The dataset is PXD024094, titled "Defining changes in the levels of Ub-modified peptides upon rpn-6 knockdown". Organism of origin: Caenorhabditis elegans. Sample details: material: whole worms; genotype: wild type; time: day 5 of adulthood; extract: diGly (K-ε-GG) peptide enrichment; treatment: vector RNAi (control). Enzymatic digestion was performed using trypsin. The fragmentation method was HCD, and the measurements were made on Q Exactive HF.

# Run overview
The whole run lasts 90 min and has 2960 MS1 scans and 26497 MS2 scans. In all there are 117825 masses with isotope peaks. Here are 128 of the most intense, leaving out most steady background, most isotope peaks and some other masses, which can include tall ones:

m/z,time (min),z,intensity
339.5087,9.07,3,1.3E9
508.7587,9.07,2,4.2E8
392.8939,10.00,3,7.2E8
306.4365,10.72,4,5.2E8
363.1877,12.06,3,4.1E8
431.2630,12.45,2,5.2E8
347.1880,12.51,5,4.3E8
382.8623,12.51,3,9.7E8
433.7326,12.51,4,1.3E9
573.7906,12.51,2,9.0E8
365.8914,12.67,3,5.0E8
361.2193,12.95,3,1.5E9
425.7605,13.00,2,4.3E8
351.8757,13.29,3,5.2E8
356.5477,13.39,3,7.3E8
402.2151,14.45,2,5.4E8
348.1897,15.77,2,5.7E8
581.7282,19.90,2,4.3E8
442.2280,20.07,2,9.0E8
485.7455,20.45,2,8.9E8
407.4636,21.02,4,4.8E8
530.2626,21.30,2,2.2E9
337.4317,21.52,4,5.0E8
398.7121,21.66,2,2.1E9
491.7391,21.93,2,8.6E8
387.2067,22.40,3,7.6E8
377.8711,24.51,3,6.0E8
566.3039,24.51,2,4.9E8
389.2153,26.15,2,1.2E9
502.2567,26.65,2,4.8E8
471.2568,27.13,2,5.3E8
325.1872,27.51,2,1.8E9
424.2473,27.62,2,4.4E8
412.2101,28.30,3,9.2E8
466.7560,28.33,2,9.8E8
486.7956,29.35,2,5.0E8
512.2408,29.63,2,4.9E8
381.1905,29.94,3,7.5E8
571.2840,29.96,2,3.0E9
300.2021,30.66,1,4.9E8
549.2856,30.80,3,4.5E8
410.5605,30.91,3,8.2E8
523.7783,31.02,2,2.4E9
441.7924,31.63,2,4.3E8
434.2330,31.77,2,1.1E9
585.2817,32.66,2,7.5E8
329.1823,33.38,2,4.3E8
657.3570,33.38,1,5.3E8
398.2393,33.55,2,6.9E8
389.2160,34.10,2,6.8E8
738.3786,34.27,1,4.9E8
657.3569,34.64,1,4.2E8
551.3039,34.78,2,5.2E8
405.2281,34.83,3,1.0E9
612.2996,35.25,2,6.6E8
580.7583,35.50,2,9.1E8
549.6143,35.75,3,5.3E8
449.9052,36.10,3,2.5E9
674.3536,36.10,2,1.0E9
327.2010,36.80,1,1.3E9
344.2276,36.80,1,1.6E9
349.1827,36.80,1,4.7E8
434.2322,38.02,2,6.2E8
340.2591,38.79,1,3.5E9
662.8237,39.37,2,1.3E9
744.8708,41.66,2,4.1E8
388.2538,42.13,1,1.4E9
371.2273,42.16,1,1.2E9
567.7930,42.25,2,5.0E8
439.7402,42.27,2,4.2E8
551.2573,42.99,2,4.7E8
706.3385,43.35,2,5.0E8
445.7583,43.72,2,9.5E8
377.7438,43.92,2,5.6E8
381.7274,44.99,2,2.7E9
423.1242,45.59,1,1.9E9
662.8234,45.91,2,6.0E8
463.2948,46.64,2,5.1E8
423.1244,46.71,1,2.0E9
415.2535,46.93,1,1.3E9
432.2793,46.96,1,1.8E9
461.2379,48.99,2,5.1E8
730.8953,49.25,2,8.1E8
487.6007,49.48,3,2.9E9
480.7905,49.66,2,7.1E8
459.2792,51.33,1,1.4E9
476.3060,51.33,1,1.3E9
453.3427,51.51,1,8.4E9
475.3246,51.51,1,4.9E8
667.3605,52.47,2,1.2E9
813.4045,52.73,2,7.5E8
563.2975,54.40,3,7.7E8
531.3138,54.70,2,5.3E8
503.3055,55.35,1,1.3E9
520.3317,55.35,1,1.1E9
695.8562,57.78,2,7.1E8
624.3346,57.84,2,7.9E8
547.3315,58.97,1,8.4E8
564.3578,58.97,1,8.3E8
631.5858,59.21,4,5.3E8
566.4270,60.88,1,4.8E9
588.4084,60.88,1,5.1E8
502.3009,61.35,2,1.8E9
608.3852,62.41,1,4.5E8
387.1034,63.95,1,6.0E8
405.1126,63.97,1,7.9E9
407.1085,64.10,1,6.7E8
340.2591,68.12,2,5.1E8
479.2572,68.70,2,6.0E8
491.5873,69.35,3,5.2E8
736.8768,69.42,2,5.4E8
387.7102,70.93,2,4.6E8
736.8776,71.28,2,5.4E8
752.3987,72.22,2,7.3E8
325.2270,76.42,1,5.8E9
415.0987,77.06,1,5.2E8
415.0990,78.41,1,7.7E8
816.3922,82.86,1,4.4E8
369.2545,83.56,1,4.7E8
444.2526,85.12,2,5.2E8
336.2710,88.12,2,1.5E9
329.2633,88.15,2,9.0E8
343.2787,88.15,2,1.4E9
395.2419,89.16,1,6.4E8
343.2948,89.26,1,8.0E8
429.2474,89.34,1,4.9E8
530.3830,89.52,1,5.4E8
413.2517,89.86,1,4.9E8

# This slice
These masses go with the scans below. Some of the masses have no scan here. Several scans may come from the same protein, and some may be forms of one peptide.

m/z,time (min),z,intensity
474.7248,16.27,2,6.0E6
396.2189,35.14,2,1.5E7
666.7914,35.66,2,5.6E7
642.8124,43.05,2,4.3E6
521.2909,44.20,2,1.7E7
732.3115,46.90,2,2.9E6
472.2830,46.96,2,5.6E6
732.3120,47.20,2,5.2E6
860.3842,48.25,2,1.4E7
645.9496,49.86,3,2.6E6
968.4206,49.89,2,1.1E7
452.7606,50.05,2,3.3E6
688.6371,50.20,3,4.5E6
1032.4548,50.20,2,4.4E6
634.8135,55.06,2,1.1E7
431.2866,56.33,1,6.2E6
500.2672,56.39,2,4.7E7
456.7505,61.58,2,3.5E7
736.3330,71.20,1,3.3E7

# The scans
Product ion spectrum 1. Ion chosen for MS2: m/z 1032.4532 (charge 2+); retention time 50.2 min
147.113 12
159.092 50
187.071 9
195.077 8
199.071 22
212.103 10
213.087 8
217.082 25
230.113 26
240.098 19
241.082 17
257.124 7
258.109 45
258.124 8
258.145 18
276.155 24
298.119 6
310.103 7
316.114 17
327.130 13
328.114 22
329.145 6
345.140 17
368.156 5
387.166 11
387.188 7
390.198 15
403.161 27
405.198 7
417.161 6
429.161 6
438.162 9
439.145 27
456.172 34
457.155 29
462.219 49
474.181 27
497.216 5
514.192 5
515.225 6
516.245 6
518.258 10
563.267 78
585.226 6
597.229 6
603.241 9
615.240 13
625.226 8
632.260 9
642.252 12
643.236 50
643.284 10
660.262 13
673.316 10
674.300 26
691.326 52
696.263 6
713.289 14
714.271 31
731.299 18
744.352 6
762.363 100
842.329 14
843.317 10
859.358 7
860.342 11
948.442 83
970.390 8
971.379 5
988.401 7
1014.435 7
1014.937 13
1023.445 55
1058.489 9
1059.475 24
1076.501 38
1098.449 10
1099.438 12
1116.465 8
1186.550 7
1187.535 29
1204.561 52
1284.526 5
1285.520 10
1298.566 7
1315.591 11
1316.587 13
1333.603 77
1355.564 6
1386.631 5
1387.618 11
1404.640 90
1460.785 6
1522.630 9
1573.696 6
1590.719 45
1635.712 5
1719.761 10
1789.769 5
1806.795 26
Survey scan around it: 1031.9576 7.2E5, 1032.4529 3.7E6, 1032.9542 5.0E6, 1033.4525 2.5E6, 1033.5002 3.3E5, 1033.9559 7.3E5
Matched peaks:
y1 147.113
imm. W 159.092
internal GE 187.071
internal ES-H2O 199.071
internal ES 217.082
a2 230.113
b2-H2O 240.098
b2-NH3 241.082
internal QQ 257.124
b2 258.109
internal WA 258.124
y2-H2O 258.145
y2 276.155
internal GEE 316.114
b3-H2O 327.130
b3-NH3 328.114
internal AEQ 329.145
b3 345.140
internal EWA 387.166
y3-H2O 387.188
internal SEW 403.161
y3 405.198
internal TGEE 417.161
b4-H2O 456.172
b4-NH3 457.155
y4 462.219
b4 474.181
internal WAEQ 515.225
y5 563.267
b5-H2O 642.252
b5-NH3 643.236
b5 660.262
y6-H2O 673.316
y6-NH3 674.300
y6 691.326
b6-H2O 713.289
b6-NH3 714.271
b6 731.299
y7-H2O 744.352
y7 762.363
b7-H2O 842.329
b7-NH3 843.317
b7 860.342
y8 948.442
b8-H2O 970.390
b8-NH3 971.379
b8 988.401
precursor-H2O^2+ 1023.445
y9-H2O 1058.489
y9-NH3 1059.475
y9 1076.501
b9-H2O 1098.449
b9-NH3 1099.438
b9 1116.465
y10-H2O 1186.550
y10-NH3 1187.535
y10 1204.561
b10-H2O 1284.526
b10-NH3 1285.520
y11-H2O 1315.591
y11-NH3 1316.587
y11 1333.603
b11-H2O 1355.564
y12-H2O 1386.631
y12-NH3 1387.618
y12 1404.640
y13-NH3 1573.696
y13 1590.719
y14 1719.761
y15-NH3 1789.769
y15 1806.795
Top hit: QESEWAEQQWAQTGEEK
Confidence in the match: 0.99

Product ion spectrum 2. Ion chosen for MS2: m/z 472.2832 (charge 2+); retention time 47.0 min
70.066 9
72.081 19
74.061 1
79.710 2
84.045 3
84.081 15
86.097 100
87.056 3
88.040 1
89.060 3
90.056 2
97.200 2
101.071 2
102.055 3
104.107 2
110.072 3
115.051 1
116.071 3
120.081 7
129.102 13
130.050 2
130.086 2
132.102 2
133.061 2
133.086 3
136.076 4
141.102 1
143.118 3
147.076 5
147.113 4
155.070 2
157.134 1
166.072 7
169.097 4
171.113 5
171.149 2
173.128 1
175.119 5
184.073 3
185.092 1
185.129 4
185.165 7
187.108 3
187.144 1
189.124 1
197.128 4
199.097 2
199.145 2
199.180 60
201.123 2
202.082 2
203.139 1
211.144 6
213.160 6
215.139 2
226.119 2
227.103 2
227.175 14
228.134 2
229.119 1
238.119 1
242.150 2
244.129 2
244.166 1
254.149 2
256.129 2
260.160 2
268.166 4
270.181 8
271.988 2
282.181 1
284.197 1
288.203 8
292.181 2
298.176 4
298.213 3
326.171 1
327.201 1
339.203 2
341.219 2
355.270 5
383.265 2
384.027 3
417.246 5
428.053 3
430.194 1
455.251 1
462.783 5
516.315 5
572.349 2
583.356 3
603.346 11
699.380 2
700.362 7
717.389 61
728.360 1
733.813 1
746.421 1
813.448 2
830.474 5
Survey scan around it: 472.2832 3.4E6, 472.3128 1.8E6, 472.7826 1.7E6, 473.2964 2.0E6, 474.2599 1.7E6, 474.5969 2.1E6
Matched peaks:
imm. V 72.081
imm. E-H2O 84.045
imm. L/I 86.097
imm. N 87.056
imm. E 102.055
internal SV-H2O 169.097
y1 175.119
internal NS-H2O 184.073
internal SV 187.108
a2 199.180
internal VE-CO 201.123
internal NS 202.082
b2 227.175
internal IN 228.134
internal VE 229.119
y2 288.203
b3 341.219
y3 417.246
internal NSVE 430.194
y4 516.315
y5 603.346
y6-H2O 699.380
y6-NH3 700.362
y6 717.389
y7-NH3 813.448
y7 830.474
Top hit: LINSVELR
Confidence in the match: 0.99

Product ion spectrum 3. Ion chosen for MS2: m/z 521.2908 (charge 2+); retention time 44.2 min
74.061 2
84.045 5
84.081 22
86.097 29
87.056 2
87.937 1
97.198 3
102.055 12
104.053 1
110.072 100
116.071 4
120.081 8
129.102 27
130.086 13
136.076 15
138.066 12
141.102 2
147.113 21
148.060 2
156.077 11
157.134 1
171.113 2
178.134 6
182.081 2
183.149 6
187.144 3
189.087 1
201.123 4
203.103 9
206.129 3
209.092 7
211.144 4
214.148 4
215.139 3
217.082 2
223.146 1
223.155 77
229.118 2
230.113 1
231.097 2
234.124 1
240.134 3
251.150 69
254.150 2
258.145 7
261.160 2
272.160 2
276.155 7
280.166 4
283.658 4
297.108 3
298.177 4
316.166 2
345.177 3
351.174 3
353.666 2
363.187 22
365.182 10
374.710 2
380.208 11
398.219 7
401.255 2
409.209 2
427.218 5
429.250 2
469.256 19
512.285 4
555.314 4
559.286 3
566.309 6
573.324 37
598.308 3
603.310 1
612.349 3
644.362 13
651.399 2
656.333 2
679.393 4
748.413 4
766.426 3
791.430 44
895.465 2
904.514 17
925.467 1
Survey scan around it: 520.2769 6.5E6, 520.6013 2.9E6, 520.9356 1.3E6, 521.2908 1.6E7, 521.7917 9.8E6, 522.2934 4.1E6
Matched peaks:
imm. E-H2O 84.045
imm. K-NH3 84.081
imm. L/I 86.097
imm. E 102.055
imm. H 110.072
imm. F 120.081
y1-H2O 129.102
y1-NH3 130.086
y1 147.113
internal PI-CO 183.149
internal SE-CO 189.087
internal IS 201.123
internal PI 211.144
internal SE 217.082
a2 223.155
b2 251.150
y2-H2O 258.145
internal LF 261.160
y2 276.155
internal PIS-H2O 280.166
b5^2+ 283.658
internal PIS 298.177
internal FAP 316.166
y3-H2O 345.177
y3 363.187
b7-H2O^2+ 374.710
b3-H2O 380.208
b3 398.219
internal PISE 427.218
internal LFAP 429.250
b4 469.256
precursor-H2O^2+ 512.285
y5-H2O 555.314
b5 566.309
y5 573.324
y6 644.362
a6 651.399
b6 679.393
b7-H2O 748.413
b7 766.426
y7 791.430
b8 895.465
y8 904.514
Top hit: HLFAPISEK
Confidence in the match: 0.99

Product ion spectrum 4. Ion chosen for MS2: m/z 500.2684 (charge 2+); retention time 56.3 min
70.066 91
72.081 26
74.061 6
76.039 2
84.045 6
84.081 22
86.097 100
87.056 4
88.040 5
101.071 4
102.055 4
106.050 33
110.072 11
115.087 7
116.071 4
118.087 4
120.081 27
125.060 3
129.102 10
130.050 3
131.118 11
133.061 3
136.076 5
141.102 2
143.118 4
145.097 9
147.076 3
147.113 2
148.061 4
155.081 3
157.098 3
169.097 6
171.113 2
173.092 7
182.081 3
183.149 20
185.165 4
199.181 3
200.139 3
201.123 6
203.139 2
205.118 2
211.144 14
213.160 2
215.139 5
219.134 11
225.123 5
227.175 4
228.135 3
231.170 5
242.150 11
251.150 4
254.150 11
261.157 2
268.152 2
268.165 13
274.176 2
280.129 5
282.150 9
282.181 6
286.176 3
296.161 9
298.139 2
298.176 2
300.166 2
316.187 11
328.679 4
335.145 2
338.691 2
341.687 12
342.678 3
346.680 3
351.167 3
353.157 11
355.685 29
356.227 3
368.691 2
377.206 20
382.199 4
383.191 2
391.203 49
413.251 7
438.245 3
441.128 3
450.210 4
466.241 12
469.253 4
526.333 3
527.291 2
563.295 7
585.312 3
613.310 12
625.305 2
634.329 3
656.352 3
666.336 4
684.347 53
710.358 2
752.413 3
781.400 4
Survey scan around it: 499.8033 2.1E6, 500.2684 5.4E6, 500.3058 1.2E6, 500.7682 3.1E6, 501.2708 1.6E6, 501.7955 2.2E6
Matched peaks:
imm. P 70.066
imm. Q-NH3 84.045
imm. L/I 86.097
y1-H2O 88.040
imm. Q 101.071
y1 106.050
imm. H 110.072
imm. F 120.081
internal AP-CO 141.102
internal AP 169.097
internal PI-CO 183.149
y2-H2O 201.123
internal PI 211.144
y2 219.134
internal HL 251.150
internal API 282.181
y3-H2O 298.176
y3 316.187
b3-H2O 335.145
b6^2+ 342.678
b3 353.157
b7-H2O^2+ 382.199
b7^2+ 391.203
a4 438.245
b4 466.241
internal HLFA 469.253
a5 585.312
b5 613.310
a6 656.352
b6-H2O 666.336
b6 684.347
b7 781.400
Top hit: SQHLFAPIS
Confidence in the match: 0.98

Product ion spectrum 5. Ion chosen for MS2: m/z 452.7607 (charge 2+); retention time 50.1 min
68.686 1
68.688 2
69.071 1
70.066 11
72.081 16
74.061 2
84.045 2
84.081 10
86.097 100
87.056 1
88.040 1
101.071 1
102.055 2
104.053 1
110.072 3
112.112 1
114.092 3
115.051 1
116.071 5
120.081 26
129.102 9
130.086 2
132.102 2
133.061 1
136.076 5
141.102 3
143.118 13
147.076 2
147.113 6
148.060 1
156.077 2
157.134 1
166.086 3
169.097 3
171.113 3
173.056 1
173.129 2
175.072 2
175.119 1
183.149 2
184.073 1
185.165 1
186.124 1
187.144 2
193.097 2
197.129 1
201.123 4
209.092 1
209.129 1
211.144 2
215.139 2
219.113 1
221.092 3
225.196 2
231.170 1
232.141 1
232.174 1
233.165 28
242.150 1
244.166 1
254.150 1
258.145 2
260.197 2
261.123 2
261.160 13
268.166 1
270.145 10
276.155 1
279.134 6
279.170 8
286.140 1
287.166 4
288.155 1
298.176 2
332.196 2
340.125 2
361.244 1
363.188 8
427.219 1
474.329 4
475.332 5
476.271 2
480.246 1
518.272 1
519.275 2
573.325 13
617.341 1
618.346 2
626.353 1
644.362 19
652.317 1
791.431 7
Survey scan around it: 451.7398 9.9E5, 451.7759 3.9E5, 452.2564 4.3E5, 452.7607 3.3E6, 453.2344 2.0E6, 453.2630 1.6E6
Against scan 3, this peptide measures about 137.06 Da lighter. Recurring here: that scan's y1, y2, y3, y5, y6 and y7. Moved by the same mass: that scan's b3 to 261.160 (b2 here), b4 to 332.196 (b3 here).
Matched peaks:
imm. P 70.066
imm. E-H2O 84.045
imm. K-NH3 84.081
imm. L/I 86.097
imm. E 102.055
imm. F 120.081
y1-H2O 129.102
y1-NH3 130.086
internal AP-CO 141.102
y1 147.113
internal AP 169.097
internal IS-CO 173.129
internal PI-CO 183.149
internal IS 201.123
internal PI 211.144
internal FA 219.113
a2 233.165
y2-H2O 258.145
b2 261.160
y2 276.155
y5^2+ 287.166
internal PIS 298.176
b3 332.196
y3 363.188
internal PISE 427.219
y4 476.271
y5 573.325
y6-H2O 626.353
y6 644.362
y7 791.431
Top hit: LFAPISEK
Confidence in the match: 0.99

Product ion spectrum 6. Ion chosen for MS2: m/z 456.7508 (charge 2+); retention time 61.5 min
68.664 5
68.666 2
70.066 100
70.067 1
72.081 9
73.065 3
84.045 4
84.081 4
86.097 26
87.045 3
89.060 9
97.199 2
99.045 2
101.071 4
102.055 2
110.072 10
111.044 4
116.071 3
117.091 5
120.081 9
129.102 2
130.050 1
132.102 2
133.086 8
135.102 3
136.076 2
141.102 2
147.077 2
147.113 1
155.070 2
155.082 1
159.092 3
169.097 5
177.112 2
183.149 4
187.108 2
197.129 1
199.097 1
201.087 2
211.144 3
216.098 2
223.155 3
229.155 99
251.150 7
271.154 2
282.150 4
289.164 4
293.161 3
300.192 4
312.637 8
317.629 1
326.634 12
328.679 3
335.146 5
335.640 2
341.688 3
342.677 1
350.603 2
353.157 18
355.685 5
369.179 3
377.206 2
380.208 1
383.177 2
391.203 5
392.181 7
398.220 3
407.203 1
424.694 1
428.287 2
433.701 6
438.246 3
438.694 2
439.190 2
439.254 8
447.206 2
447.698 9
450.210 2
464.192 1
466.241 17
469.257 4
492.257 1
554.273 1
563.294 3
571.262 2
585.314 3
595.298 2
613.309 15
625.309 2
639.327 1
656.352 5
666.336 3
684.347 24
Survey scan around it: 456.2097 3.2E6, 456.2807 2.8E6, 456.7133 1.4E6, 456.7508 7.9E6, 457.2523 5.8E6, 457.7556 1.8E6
Compared with scan 4, the neutral mass is about 87.04 Da lighter. Shared peaks include scan 4's b3, b4, b5, b6, b6^2+ and b7^2+. Shifted by that mass: that scan's y2 to 132.102 (y1 here), y3 to 229.155 (y2 here).
Matched peaks:
imm. P 70.066
imm. Q-NH3 84.045
imm. L/I 86.097
imm. Q 101.071
imm. H 110.072
imm. F 120.081
y1 132.102
internal AP-CO 141.102
internal AP 169.097
y2-H2O 211.144
b2 216.098
internal HL-CO 223.155
y2 229.155
internal HL 251.150
y3 300.192
b3-H2O 335.146
b6^2+ 342.677
b3 353.157
b7^2+ 391.203
internal HLF 398.220
a4 438.246
b4 466.241
internal HLFA 469.257
a5 585.314
b5-H2O 595.298
b5 613.309
a6 656.352
b6-H2O 666.336
b6 684.347
Top hit: SQHLFAPI
Confidence in the match: 0.98

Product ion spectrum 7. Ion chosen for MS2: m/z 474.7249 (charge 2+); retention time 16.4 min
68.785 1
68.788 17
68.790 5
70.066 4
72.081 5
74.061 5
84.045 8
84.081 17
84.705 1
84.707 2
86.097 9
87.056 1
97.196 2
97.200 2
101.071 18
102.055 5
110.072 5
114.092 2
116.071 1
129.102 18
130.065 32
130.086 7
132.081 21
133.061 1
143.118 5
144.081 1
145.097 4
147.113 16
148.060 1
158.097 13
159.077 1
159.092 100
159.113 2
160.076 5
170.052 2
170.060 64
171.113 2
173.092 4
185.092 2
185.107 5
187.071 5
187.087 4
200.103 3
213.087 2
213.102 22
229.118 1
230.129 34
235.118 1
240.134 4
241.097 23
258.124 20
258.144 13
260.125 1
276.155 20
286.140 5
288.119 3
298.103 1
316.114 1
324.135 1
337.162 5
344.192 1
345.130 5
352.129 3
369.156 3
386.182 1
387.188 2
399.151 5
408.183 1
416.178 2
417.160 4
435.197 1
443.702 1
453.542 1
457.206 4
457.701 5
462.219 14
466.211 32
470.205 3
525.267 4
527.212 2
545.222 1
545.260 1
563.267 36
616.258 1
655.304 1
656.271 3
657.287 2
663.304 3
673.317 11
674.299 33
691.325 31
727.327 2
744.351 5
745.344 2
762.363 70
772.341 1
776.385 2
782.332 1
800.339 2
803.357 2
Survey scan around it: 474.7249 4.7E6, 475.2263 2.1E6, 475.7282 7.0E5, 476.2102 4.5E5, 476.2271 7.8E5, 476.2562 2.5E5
Compared with scan 1, the neutral mass is about 1115.46 Da lighter. The peaks in common include scan 1's y1, y2, y4, y5, y6 and y7.
Matched peaks:
imm. T 74.061
imm. E-H2O 84.045
imm. K-NH3 84.081
imm. Q 101.071
imm. E 102.055
y1-H2O 129.102
y1-NH3 130.086
y1 147.113
internal TG 159.077
imm. W 159.092
internal GE 187.071
internal AQ 200.103
a2 230.129
b2 258.124
y2-H2O 258.144
y2 276.155
internal TGE 288.119
internal GEE-H2O 298.103
internal GEE 316.114
y6-H2O^2+ 337.162
b3-NH3 369.156
b3 386.182
y3-H2O 387.188
internal QTGE 416.178
internal TGEE 417.160
y4 462.219
precursor-NH3^2+ 466.211
b4-NH3 470.205
y5-H2O 545.260
y5 563.267
b6-NH3 656.271
y6-H2O 673.317
y6-NH3 674.299
y6 691.325
y7-H2O 744.351
y7 762.363
Top hit: WAQTGEEK
Confidence in the match: 0.99

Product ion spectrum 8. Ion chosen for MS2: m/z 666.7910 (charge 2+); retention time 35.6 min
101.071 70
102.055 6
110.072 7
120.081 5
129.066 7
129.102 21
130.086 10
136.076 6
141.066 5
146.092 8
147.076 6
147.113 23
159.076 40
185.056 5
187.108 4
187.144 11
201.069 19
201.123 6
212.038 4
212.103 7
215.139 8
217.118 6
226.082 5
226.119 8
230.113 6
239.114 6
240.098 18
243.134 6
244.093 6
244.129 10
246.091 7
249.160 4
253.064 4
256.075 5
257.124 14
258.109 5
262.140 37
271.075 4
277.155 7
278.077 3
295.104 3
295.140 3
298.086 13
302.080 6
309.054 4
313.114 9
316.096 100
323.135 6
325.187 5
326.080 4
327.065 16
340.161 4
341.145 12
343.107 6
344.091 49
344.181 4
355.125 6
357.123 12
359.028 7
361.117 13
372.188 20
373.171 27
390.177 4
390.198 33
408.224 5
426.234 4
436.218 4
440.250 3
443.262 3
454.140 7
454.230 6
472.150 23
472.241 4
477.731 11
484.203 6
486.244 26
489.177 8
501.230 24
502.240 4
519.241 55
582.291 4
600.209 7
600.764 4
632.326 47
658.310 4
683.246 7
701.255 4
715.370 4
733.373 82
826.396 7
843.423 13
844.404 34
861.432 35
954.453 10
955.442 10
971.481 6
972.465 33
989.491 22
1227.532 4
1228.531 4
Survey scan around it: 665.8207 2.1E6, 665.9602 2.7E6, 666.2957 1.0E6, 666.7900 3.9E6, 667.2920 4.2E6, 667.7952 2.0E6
Matched peaks:
imm. Q 101.071
imm. E 102.055
y1-H2O 129.102
y1-NH3 130.086
y1 147.113
internal TL-CO 187.144
internal QT-H2O 212.103
internal TL 215.139
internal QT 230.113
internal EQ-H2O 240.098
internal LE 243.134
internal QD 244.093
y2-H2O 244.129
internal QQ 257.124
internal EQ 258.109
y2 262.140
a2 316.096
b2-H2O 326.080
b2 344.091
internal TLE 344.181
internal C(nem)Q 357.123
y3-H2O 372.188
y3-NH3 373.171
y3 390.198
b3-H2O 454.140
b3 472.150
internal QTLE 472.241
y8-H2O^2+ 486.244
y4-H2O 501.230
y4 519.241
b4 600.209
y9-NH3^2+ 600.764
y5 632.326
b5-H2O 683.246
b5 701.255
y6 733.373
y7-H2O 843.423
y7-NH3 844.404
y7 861.432
y8-H2O 971.481
y8-NH3 972.465
y8 989.491
Top hit: DC(nem)QQTLEQDK
Confidence in the match: 0.99

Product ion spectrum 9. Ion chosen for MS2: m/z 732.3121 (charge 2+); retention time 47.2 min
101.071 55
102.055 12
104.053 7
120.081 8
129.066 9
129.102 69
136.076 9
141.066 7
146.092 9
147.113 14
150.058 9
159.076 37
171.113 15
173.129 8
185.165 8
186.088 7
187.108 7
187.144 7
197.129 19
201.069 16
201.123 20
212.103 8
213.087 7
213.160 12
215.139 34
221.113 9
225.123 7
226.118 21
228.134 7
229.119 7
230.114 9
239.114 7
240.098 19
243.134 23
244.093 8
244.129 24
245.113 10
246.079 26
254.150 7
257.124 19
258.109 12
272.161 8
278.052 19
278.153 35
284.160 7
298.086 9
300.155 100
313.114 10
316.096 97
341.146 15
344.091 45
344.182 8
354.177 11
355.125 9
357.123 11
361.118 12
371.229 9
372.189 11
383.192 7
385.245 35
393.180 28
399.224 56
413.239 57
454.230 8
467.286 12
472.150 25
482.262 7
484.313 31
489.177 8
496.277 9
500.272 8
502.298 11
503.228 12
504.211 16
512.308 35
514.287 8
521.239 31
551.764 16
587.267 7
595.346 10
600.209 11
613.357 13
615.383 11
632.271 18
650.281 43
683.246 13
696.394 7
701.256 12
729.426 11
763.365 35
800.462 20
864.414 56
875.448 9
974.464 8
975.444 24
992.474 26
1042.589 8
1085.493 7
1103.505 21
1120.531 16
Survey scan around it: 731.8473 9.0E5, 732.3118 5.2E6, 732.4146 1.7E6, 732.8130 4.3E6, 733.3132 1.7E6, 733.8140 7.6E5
Against scan 8, the neutral mass is about 131.04 Da heavier. Shared peaks include that scan's b2, b3, b4 and b5. Moved by the same mass: that scan's y1 to 278.153 (y2 here), y2 to 393.180 (y3 here), y3 to 521.239 (y4 here), y4 to 650.281 (y5 here), y5 to 763.365 (y6 here).
Matched peaks:
imm. Q 101.071
imm. E 102.055
imm. M 104.053
y1 150.058
y2 278.153
a2 316.096
b2 344.091
internal TLE 344.182
internal QDK 372.189
y3 393.180
b3 472.150
y4-H2O 503.228
y4-NH3 504.211
y4 521.239
y9-H2O^2+ 551.764
b4 600.209
y5-H2O 632.271
y5 650.281
b5-H2O 683.246
b5 701.256
y6 763.365
y7 864.414
y8-H2O 974.464
y8-NH3 975.444
y8 992.474
y9-NH3 1103.505
y9 1120.531
Top hit: DC(nem)QQTLEQDKM
Confidence in the match: 0.99

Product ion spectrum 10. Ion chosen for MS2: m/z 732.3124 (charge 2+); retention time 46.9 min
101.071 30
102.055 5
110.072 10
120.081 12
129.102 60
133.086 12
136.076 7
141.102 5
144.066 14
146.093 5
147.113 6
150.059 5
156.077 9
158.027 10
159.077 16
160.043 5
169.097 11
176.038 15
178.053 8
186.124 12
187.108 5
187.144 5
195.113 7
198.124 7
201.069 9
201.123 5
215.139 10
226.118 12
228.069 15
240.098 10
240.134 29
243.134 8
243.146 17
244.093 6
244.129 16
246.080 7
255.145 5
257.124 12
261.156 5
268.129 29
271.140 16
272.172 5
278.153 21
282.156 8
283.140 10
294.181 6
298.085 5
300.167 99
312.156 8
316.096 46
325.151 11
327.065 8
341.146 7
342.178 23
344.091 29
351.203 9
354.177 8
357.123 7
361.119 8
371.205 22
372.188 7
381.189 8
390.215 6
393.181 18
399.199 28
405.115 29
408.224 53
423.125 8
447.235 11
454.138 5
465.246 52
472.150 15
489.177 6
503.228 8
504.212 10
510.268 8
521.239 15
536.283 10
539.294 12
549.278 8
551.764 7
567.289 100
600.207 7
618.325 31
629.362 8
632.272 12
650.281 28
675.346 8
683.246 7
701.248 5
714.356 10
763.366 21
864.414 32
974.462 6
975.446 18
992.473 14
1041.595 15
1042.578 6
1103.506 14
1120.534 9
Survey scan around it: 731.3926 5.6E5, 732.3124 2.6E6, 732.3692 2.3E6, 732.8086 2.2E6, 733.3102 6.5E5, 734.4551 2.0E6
Same precursor as scan 9 and at about the same time. Shared peaks include that scan's y2, y3, y4, y5, y6, y7, y8 and y9.
Matched peaks:
imm. Q 101.071
imm. E 102.055
y1 150.059
y2 278.153
a2 316.096
b2 344.091
internal QDK 372.188
y3 393.181
b3-H2O 454.138
b3 472.150
y4-H2O 503.228
y4-NH3 504.212
y4 521.239
y9-H2O^2+ 551.764
b4 600.207
y5-H2O 632.272
y5 650.281
b5-H2O 683.246
y6 763.366
y7 864.414
y8-H2O 974.462
y8-NH3 975.446
y8 992.473
y9-NH3 1103.506
y9 1120.534
Top hit: DC(nem)QQTLEQDKM
Confidence in the match: 0.99

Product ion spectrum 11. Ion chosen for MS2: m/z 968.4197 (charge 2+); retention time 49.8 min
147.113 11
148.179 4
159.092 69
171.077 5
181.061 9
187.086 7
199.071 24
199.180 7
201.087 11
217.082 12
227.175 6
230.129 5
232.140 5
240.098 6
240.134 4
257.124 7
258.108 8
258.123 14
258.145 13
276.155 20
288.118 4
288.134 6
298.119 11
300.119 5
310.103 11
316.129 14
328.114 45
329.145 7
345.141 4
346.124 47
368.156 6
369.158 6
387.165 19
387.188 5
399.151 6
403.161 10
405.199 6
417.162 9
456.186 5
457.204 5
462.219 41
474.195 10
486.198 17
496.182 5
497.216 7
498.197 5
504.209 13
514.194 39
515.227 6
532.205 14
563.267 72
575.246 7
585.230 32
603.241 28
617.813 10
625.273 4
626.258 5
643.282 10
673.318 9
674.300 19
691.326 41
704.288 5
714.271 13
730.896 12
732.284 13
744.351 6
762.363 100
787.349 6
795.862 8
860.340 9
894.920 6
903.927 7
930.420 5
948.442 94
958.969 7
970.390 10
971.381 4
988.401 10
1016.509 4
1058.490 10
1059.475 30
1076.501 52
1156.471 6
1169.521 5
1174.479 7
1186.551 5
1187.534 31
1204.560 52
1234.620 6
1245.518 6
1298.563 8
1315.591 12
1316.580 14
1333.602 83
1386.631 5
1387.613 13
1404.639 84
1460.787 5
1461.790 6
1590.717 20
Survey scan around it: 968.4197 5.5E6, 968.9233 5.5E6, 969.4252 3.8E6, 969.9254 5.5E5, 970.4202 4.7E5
Compared with scan 1, the neutral mass is about 128.07 Da lighter. The peaks in common include that scan's y6, y7, y8, y9, y10, y11, y12 and y13. Shifted by that mass: scan 1's b5 to 532.205 (b4 here), b6 to 603.241 (b5 here), b7 to 732.284 (b6 here), b8 to 860.340 (b7 here), b9 to 988.401 (b8 here).
Matched peaks:
y1 147.113
imm. W 159.092
b2-H2O 199.071
internal AE 201.087
b2 217.082
internal WA-CO 230.129
internal EQ-H2O 240.098
internal QQ 257.124
internal EQ 258.108
internal WA 258.123
y2-H2O 258.145
y2 276.155
internal TGE 288.118
internal EW-CO 288.134
internal EW-H2O 298.119
internal EW 316.129
b3-H2O 328.114
internal AEQ 329.145
b3 346.124
internal EWA-H2O 369.158
internal EWA 387.165
y3-H2O 387.188
internal SEW 403.161
y3 405.199
internal TGEE 417.162
internal AEQQ 457.204
y4 462.219
internal SEWA 474.195
a4 504.209
b4-H2O 514.194
internal WAEQ 515.227
b4 532.205
y5 563.267
a5 575.246
b5-H2O 585.230
b5 603.241
y6-H2O 673.318
y6-NH3 674.300
y6 691.326
a6 704.288
b6-H2O 714.271
b6 732.284
y7-H2O 744.351
y7 762.363
y13-NH3^2+ 787.349
y13^2+ 795.862
b7 860.340
y8 948.442
b8-H2O 970.390
b8-NH3 971.381
b8 988.401
y9-H2O 1058.490
y9-NH3 1059.475
y9 1076.501
b9-H2O 1156.471
b9 1174.479
y10-H2O 1186.551
y10-NH3 1187.534
y10 1204.560
b10 1245.518
y11-H2O 1315.591
y11-NH3 1316.580
y11 1333.602
y12-H2O 1386.631
y12-NH3 1387.613
y12 1404.639
y13 1590.717
Top hit: ESEWAEQQWAQTGEEK
Confidence in the match: 0.99

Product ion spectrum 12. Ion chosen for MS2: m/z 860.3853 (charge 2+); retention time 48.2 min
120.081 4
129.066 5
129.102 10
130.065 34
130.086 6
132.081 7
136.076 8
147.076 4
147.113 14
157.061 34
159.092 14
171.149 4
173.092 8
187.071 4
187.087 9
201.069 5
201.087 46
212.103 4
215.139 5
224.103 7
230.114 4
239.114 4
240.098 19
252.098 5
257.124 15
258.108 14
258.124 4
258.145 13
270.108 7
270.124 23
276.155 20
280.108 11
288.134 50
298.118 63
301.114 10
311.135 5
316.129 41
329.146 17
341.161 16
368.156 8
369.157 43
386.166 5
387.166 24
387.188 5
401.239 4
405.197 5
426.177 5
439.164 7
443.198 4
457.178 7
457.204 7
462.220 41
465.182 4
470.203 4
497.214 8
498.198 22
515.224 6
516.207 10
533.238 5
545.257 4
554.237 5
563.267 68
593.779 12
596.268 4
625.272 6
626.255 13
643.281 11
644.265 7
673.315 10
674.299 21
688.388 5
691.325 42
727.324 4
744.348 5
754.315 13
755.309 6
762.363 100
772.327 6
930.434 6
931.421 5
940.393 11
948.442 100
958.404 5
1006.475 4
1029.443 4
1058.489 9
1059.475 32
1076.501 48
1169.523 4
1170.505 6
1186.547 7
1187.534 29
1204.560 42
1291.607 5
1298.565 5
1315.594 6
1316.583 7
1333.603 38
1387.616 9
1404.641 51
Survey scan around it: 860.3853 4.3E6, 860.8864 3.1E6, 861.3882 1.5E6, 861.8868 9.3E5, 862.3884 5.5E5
Compared with scan 11, the neutral mass is about 216.07 Da lighter. Recurring here: that scan's y5, y6, y7, y8, y9, y10, y11 and y12. Shifted by that mass: that scan's b4 to 316.129 (b2 here), b5 to 387.166 (b3 here), b6 to 516.207 (b4 here), b7 to 644.265 (b5 here), b8 to 772.327 (b6 here).
Matched peaks:
y1-H2O 129.102
y1-NH3 130.086
y1 147.113
imm. W 159.092
internal AE-CO 173.092
internal GE 187.071
internal AE 201.087
internal QT-H2O 212.103
internal QT 230.114
internal EQ-H2O 240.098
internal QQ 257.124
internal EQ 258.108
internal WA 258.124
y2-H2O 258.145
y2 276.155
a2 288.134
b2-H2O 298.118
internal AEQ-H2O 311.135
b2 316.129
internal AEQ 329.146
internal EQQ-H2O 368.156
b3-H2O 369.157
internal EQQ 386.166
b3 387.166
y3-H2O 387.188
y3 405.197
internal AEQQ 457.204
y4 462.220
b4-H2O 498.198
internal WAEQ 515.224
b4 516.207
y5-H2O 545.257
y5 563.267
y10-H2O^2+ 593.779
b5-H2O 626.255
b5 644.265
y6-H2O 673.315
y6-NH3 674.299
y6 691.325
y7-H2O 744.348
b6-H2O 754.315
y7 762.363
b6 772.327
y8-H2O 930.434
y8-NH3 931.421
b7-H2O 940.393
y8 948.442
b7 958.404
b8 1029.443
y9-H2O 1058.489
y9-NH3 1059.475
y9 1076.501
y10-H2O 1186.547
y10-NH3 1187.534
y10 1204.560
y11-NH3 1316.583
y11 1333.603
y12-NH3 1387.616
y12 1404.641
Top hit: EWAEQQWAQTGEEK
Confidence in the match: 0.99

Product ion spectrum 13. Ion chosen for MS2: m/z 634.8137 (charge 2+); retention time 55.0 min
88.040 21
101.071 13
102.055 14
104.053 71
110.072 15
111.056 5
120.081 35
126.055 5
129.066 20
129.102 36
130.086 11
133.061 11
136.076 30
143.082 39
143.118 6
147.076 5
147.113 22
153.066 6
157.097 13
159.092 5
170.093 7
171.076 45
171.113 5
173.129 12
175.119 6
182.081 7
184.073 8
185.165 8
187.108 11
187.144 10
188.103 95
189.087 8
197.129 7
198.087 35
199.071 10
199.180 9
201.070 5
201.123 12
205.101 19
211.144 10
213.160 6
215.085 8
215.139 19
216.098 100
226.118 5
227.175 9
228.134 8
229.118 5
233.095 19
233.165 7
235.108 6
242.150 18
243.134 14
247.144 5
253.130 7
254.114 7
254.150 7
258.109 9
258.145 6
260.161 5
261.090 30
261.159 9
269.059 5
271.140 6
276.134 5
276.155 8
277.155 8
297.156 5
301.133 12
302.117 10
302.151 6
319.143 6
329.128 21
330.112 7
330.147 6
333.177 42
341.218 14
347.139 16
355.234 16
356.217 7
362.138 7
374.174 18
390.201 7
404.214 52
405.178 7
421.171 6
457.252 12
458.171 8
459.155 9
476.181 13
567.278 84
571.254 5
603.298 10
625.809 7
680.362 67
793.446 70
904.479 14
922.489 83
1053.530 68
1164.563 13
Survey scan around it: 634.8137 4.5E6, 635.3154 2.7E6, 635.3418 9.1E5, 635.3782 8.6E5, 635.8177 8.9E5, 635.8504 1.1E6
Matched peaks:
internal AG-CO 101.071
imm. E 102.055
imm. M 104.053
internal AG 129.066
y1-H2O 129.102
y1-NH3 130.086
imm. Y 136.076
y1 147.113
a2 188.103
b2-H2O 198.087
b2-NH3 199.071
internal LI-CO 199.180
internal TM-CO 205.101
internal TM-H2O 215.085
internal EL-CO 215.139
b2 216.098
internal LI 227.175
internal TM 233.095
internal YA 235.108
internal EL 243.134
internal AGE 258.109
y2-H2O 258.145
internal ME 261.090
y2 276.155
internal IY 277.155
a3 319.143
b3-H2O 329.128
b3-NH3 330.112
y3 333.177
b3 347.139
internal ELI 356.217
internal TME 362.138
internal MEL 374.174
y4 404.214
internal YAGE 421.171
b4-H2O 458.171
b4-NH3 459.155
b4 476.181
y5 567.278
b5-H2O 571.254
precursor-H2O^2+ 625.809
y6 680.362
y7 793.446
y8-H2O 904.479
y8 922.489
y9 1053.530
Top hit: NTMELIYAGEK
Confidence in the match: 0.99

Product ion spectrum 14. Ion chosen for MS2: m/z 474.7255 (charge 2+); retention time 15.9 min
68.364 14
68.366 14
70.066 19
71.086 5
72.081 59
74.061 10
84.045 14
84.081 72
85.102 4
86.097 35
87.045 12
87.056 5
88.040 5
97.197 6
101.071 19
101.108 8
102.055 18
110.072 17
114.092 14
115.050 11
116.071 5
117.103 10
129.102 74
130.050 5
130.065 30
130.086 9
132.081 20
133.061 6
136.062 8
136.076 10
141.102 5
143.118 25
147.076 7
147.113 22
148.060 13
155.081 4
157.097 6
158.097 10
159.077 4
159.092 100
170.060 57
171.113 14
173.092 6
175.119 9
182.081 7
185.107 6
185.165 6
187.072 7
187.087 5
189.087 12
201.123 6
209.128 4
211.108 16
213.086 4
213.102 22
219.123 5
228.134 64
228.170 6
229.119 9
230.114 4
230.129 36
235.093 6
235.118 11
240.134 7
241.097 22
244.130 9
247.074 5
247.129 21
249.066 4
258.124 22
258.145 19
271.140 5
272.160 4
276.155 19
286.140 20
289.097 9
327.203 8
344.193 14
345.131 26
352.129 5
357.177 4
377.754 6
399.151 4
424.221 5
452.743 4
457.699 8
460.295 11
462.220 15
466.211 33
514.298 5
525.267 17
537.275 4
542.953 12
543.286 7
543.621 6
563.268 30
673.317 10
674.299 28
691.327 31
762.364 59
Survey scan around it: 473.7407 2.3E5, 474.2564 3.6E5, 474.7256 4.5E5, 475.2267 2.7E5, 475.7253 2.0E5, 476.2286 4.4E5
The same precursor as scan 7. Recurring here: that scan's b2, y1, y2, y4, y5, y6 and y7.
Matched peaks:
imm. T 74.061
imm. E-H2O 84.045
imm. K-NH3 84.081
imm. Q 101.071
imm. K 101.108
imm. E 102.055
y1-H2O 129.102
y1-NH3 130.086
y1 147.113
imm. W 159.092
a2 230.129
b2 258.124
y2-H2O 258.145
y2 276.155
y4 462.220
precursor-NH3^2+ 466.211
y5 563.268
y6-H2O 673.317
y6-NH3 674.299
y6 691.327
y7 762.364
Top hit: WAQTGEEK
Confidence in the match: 0.99

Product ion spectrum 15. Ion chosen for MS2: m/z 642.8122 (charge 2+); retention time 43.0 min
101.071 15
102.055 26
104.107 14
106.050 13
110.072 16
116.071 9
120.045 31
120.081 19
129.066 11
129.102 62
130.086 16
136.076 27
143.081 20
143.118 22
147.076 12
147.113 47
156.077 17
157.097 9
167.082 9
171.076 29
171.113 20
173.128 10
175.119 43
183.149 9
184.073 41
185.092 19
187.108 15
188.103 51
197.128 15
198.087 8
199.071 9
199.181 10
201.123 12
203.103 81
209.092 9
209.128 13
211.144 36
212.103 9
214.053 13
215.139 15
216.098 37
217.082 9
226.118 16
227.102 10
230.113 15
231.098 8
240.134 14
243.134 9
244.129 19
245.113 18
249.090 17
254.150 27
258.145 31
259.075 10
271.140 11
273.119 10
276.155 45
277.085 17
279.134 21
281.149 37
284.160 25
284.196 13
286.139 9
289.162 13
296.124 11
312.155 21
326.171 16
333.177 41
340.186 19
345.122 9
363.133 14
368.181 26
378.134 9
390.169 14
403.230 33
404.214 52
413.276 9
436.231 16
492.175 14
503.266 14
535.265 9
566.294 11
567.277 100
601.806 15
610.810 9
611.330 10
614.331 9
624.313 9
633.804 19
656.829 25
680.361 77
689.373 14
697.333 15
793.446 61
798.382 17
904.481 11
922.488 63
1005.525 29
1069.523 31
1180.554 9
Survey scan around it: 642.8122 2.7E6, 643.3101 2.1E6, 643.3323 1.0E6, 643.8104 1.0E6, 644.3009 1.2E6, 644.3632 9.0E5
Against scan 13, the neutral mass is about 16.00 Da heavier. Recurring here: scan 13's y1, y2, y3, y4, y5, y6, y7 and y8. Shifted by that mass: that scan's b3 to 363.133, b4 to 492.175, y9 to 1069.523.
Matched peaks:
imm. E 102.055
y1-H2O 129.102
y1-NH3 130.086
imm. Y 136.076
y1 147.113
a2 188.103
b2-H2O 198.087
b2-NH3 199.071
b2 216.098
y2-H2O 258.145
y2 276.155
y3 333.177
b3-H2O 345.122
b3 363.133
internal TM(ox)E 378.134
internal M(ox)EL 390.169
y4 404.214
b4 492.175
y9-CH4SO^2+ 503.266
y9^2+ 535.265
y5 567.277
precursor-CH4SO^2+ 610.810
precursor-H2O^2+ 633.804
y6 680.361
y7 793.446
y8-H2O 904.481
y8 922.488
y9-CH4SO 1005.525
y9 1069.523
Top hit: NTM(ox)ELIYAGEK
Confidence in the match: 0.99

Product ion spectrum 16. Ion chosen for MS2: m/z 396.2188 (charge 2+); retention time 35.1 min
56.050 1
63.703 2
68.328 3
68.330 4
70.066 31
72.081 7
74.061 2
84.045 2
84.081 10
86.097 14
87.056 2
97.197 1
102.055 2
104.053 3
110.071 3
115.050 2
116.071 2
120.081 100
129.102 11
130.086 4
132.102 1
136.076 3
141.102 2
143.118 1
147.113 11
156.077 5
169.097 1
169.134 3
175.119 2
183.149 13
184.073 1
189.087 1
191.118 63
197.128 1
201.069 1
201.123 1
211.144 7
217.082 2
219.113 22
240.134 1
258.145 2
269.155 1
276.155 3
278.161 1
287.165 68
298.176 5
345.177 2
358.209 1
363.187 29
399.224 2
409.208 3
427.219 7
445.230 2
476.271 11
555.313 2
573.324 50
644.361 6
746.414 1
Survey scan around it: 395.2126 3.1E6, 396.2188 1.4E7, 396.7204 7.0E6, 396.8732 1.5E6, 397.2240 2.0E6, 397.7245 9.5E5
Relative to scan 5, the neutral mass is about 113.08 Da lighter. Shared peaks include scan 5's y1, y2, y3, y4, y5, y5^2+ and y6. Shifted by that mass: that scan's b3 to 219.113 (b2 here).
Matched peaks:
imm. P 70.066
imm. E-H2O 84.045
imm. K-NH3 84.081
imm. L/I 86.097
imm. E 102.055
imm. F 120.081
y1-H2O 129.102
y1-NH3 130.086
internal AP-CO 141.102
y1 147.113
internal AP 169.097
internal PI-CO 183.149
internal SE-CO 189.087
a2 191.118
internal IS 201.123
internal PI 211.144
internal SE 217.082
b2 219.113
y2-H2O 258.145
y2 276.155
y5-H2O^2+ 278.161
y5^2+ 287.165
internal PIS 298.176
y3-H2O 345.177
y3 363.187
internal PISE 427.219
y4 476.271
y5-H2O 555.313
y5 573.324
y6 644.361
Top hit: FAPISEK
Confidence in the match: 0.99

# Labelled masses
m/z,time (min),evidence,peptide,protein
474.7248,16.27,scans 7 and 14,WAQTGEEK,vit-6
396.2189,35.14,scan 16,FAPISEK,vit-6
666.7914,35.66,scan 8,DC(nem)QQTLEQDK,vit-6
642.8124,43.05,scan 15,NTM(ox)ELIYAGEK,vit-6
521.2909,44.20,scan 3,HLFAPISEK,vit-6
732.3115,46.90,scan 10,DC(nem)QQTLEQDKM,vit-6
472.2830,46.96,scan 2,LINSVELR,vit-6
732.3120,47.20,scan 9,DC(nem)QQTLEQDKM,vit-6
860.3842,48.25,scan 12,EWAEQQWAQTGEEK,vit-6
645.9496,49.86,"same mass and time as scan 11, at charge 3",ESEWAEQQWAQTGEEK,vit-6
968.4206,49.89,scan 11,ESEWAEQQWAQTGEEK,vit-6
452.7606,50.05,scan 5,LFAPISEK,vit-6
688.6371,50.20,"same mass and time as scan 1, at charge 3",QESEWAEQQWAQTGEEK,vit-6
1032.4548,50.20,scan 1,QESEWAEQQWAQTGEEK,vit-6
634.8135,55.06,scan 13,NTMELIYAGEK,vit-6
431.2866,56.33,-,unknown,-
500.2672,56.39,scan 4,SQHLFAPIS,vit-6
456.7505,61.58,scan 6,SQHLFAPI,vit-6
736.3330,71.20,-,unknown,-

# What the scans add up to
- Scans 1, 2, 3, 4, 5, 6, 7, 8, 9, 10, 11, 12, 13, 14, 15 and 16: 13 peptides of Vitellogenin-6 (vit-6, P18948). These scans cover residues 234-244, 261-279, 289-299 and 318-334 of its 1651 residues.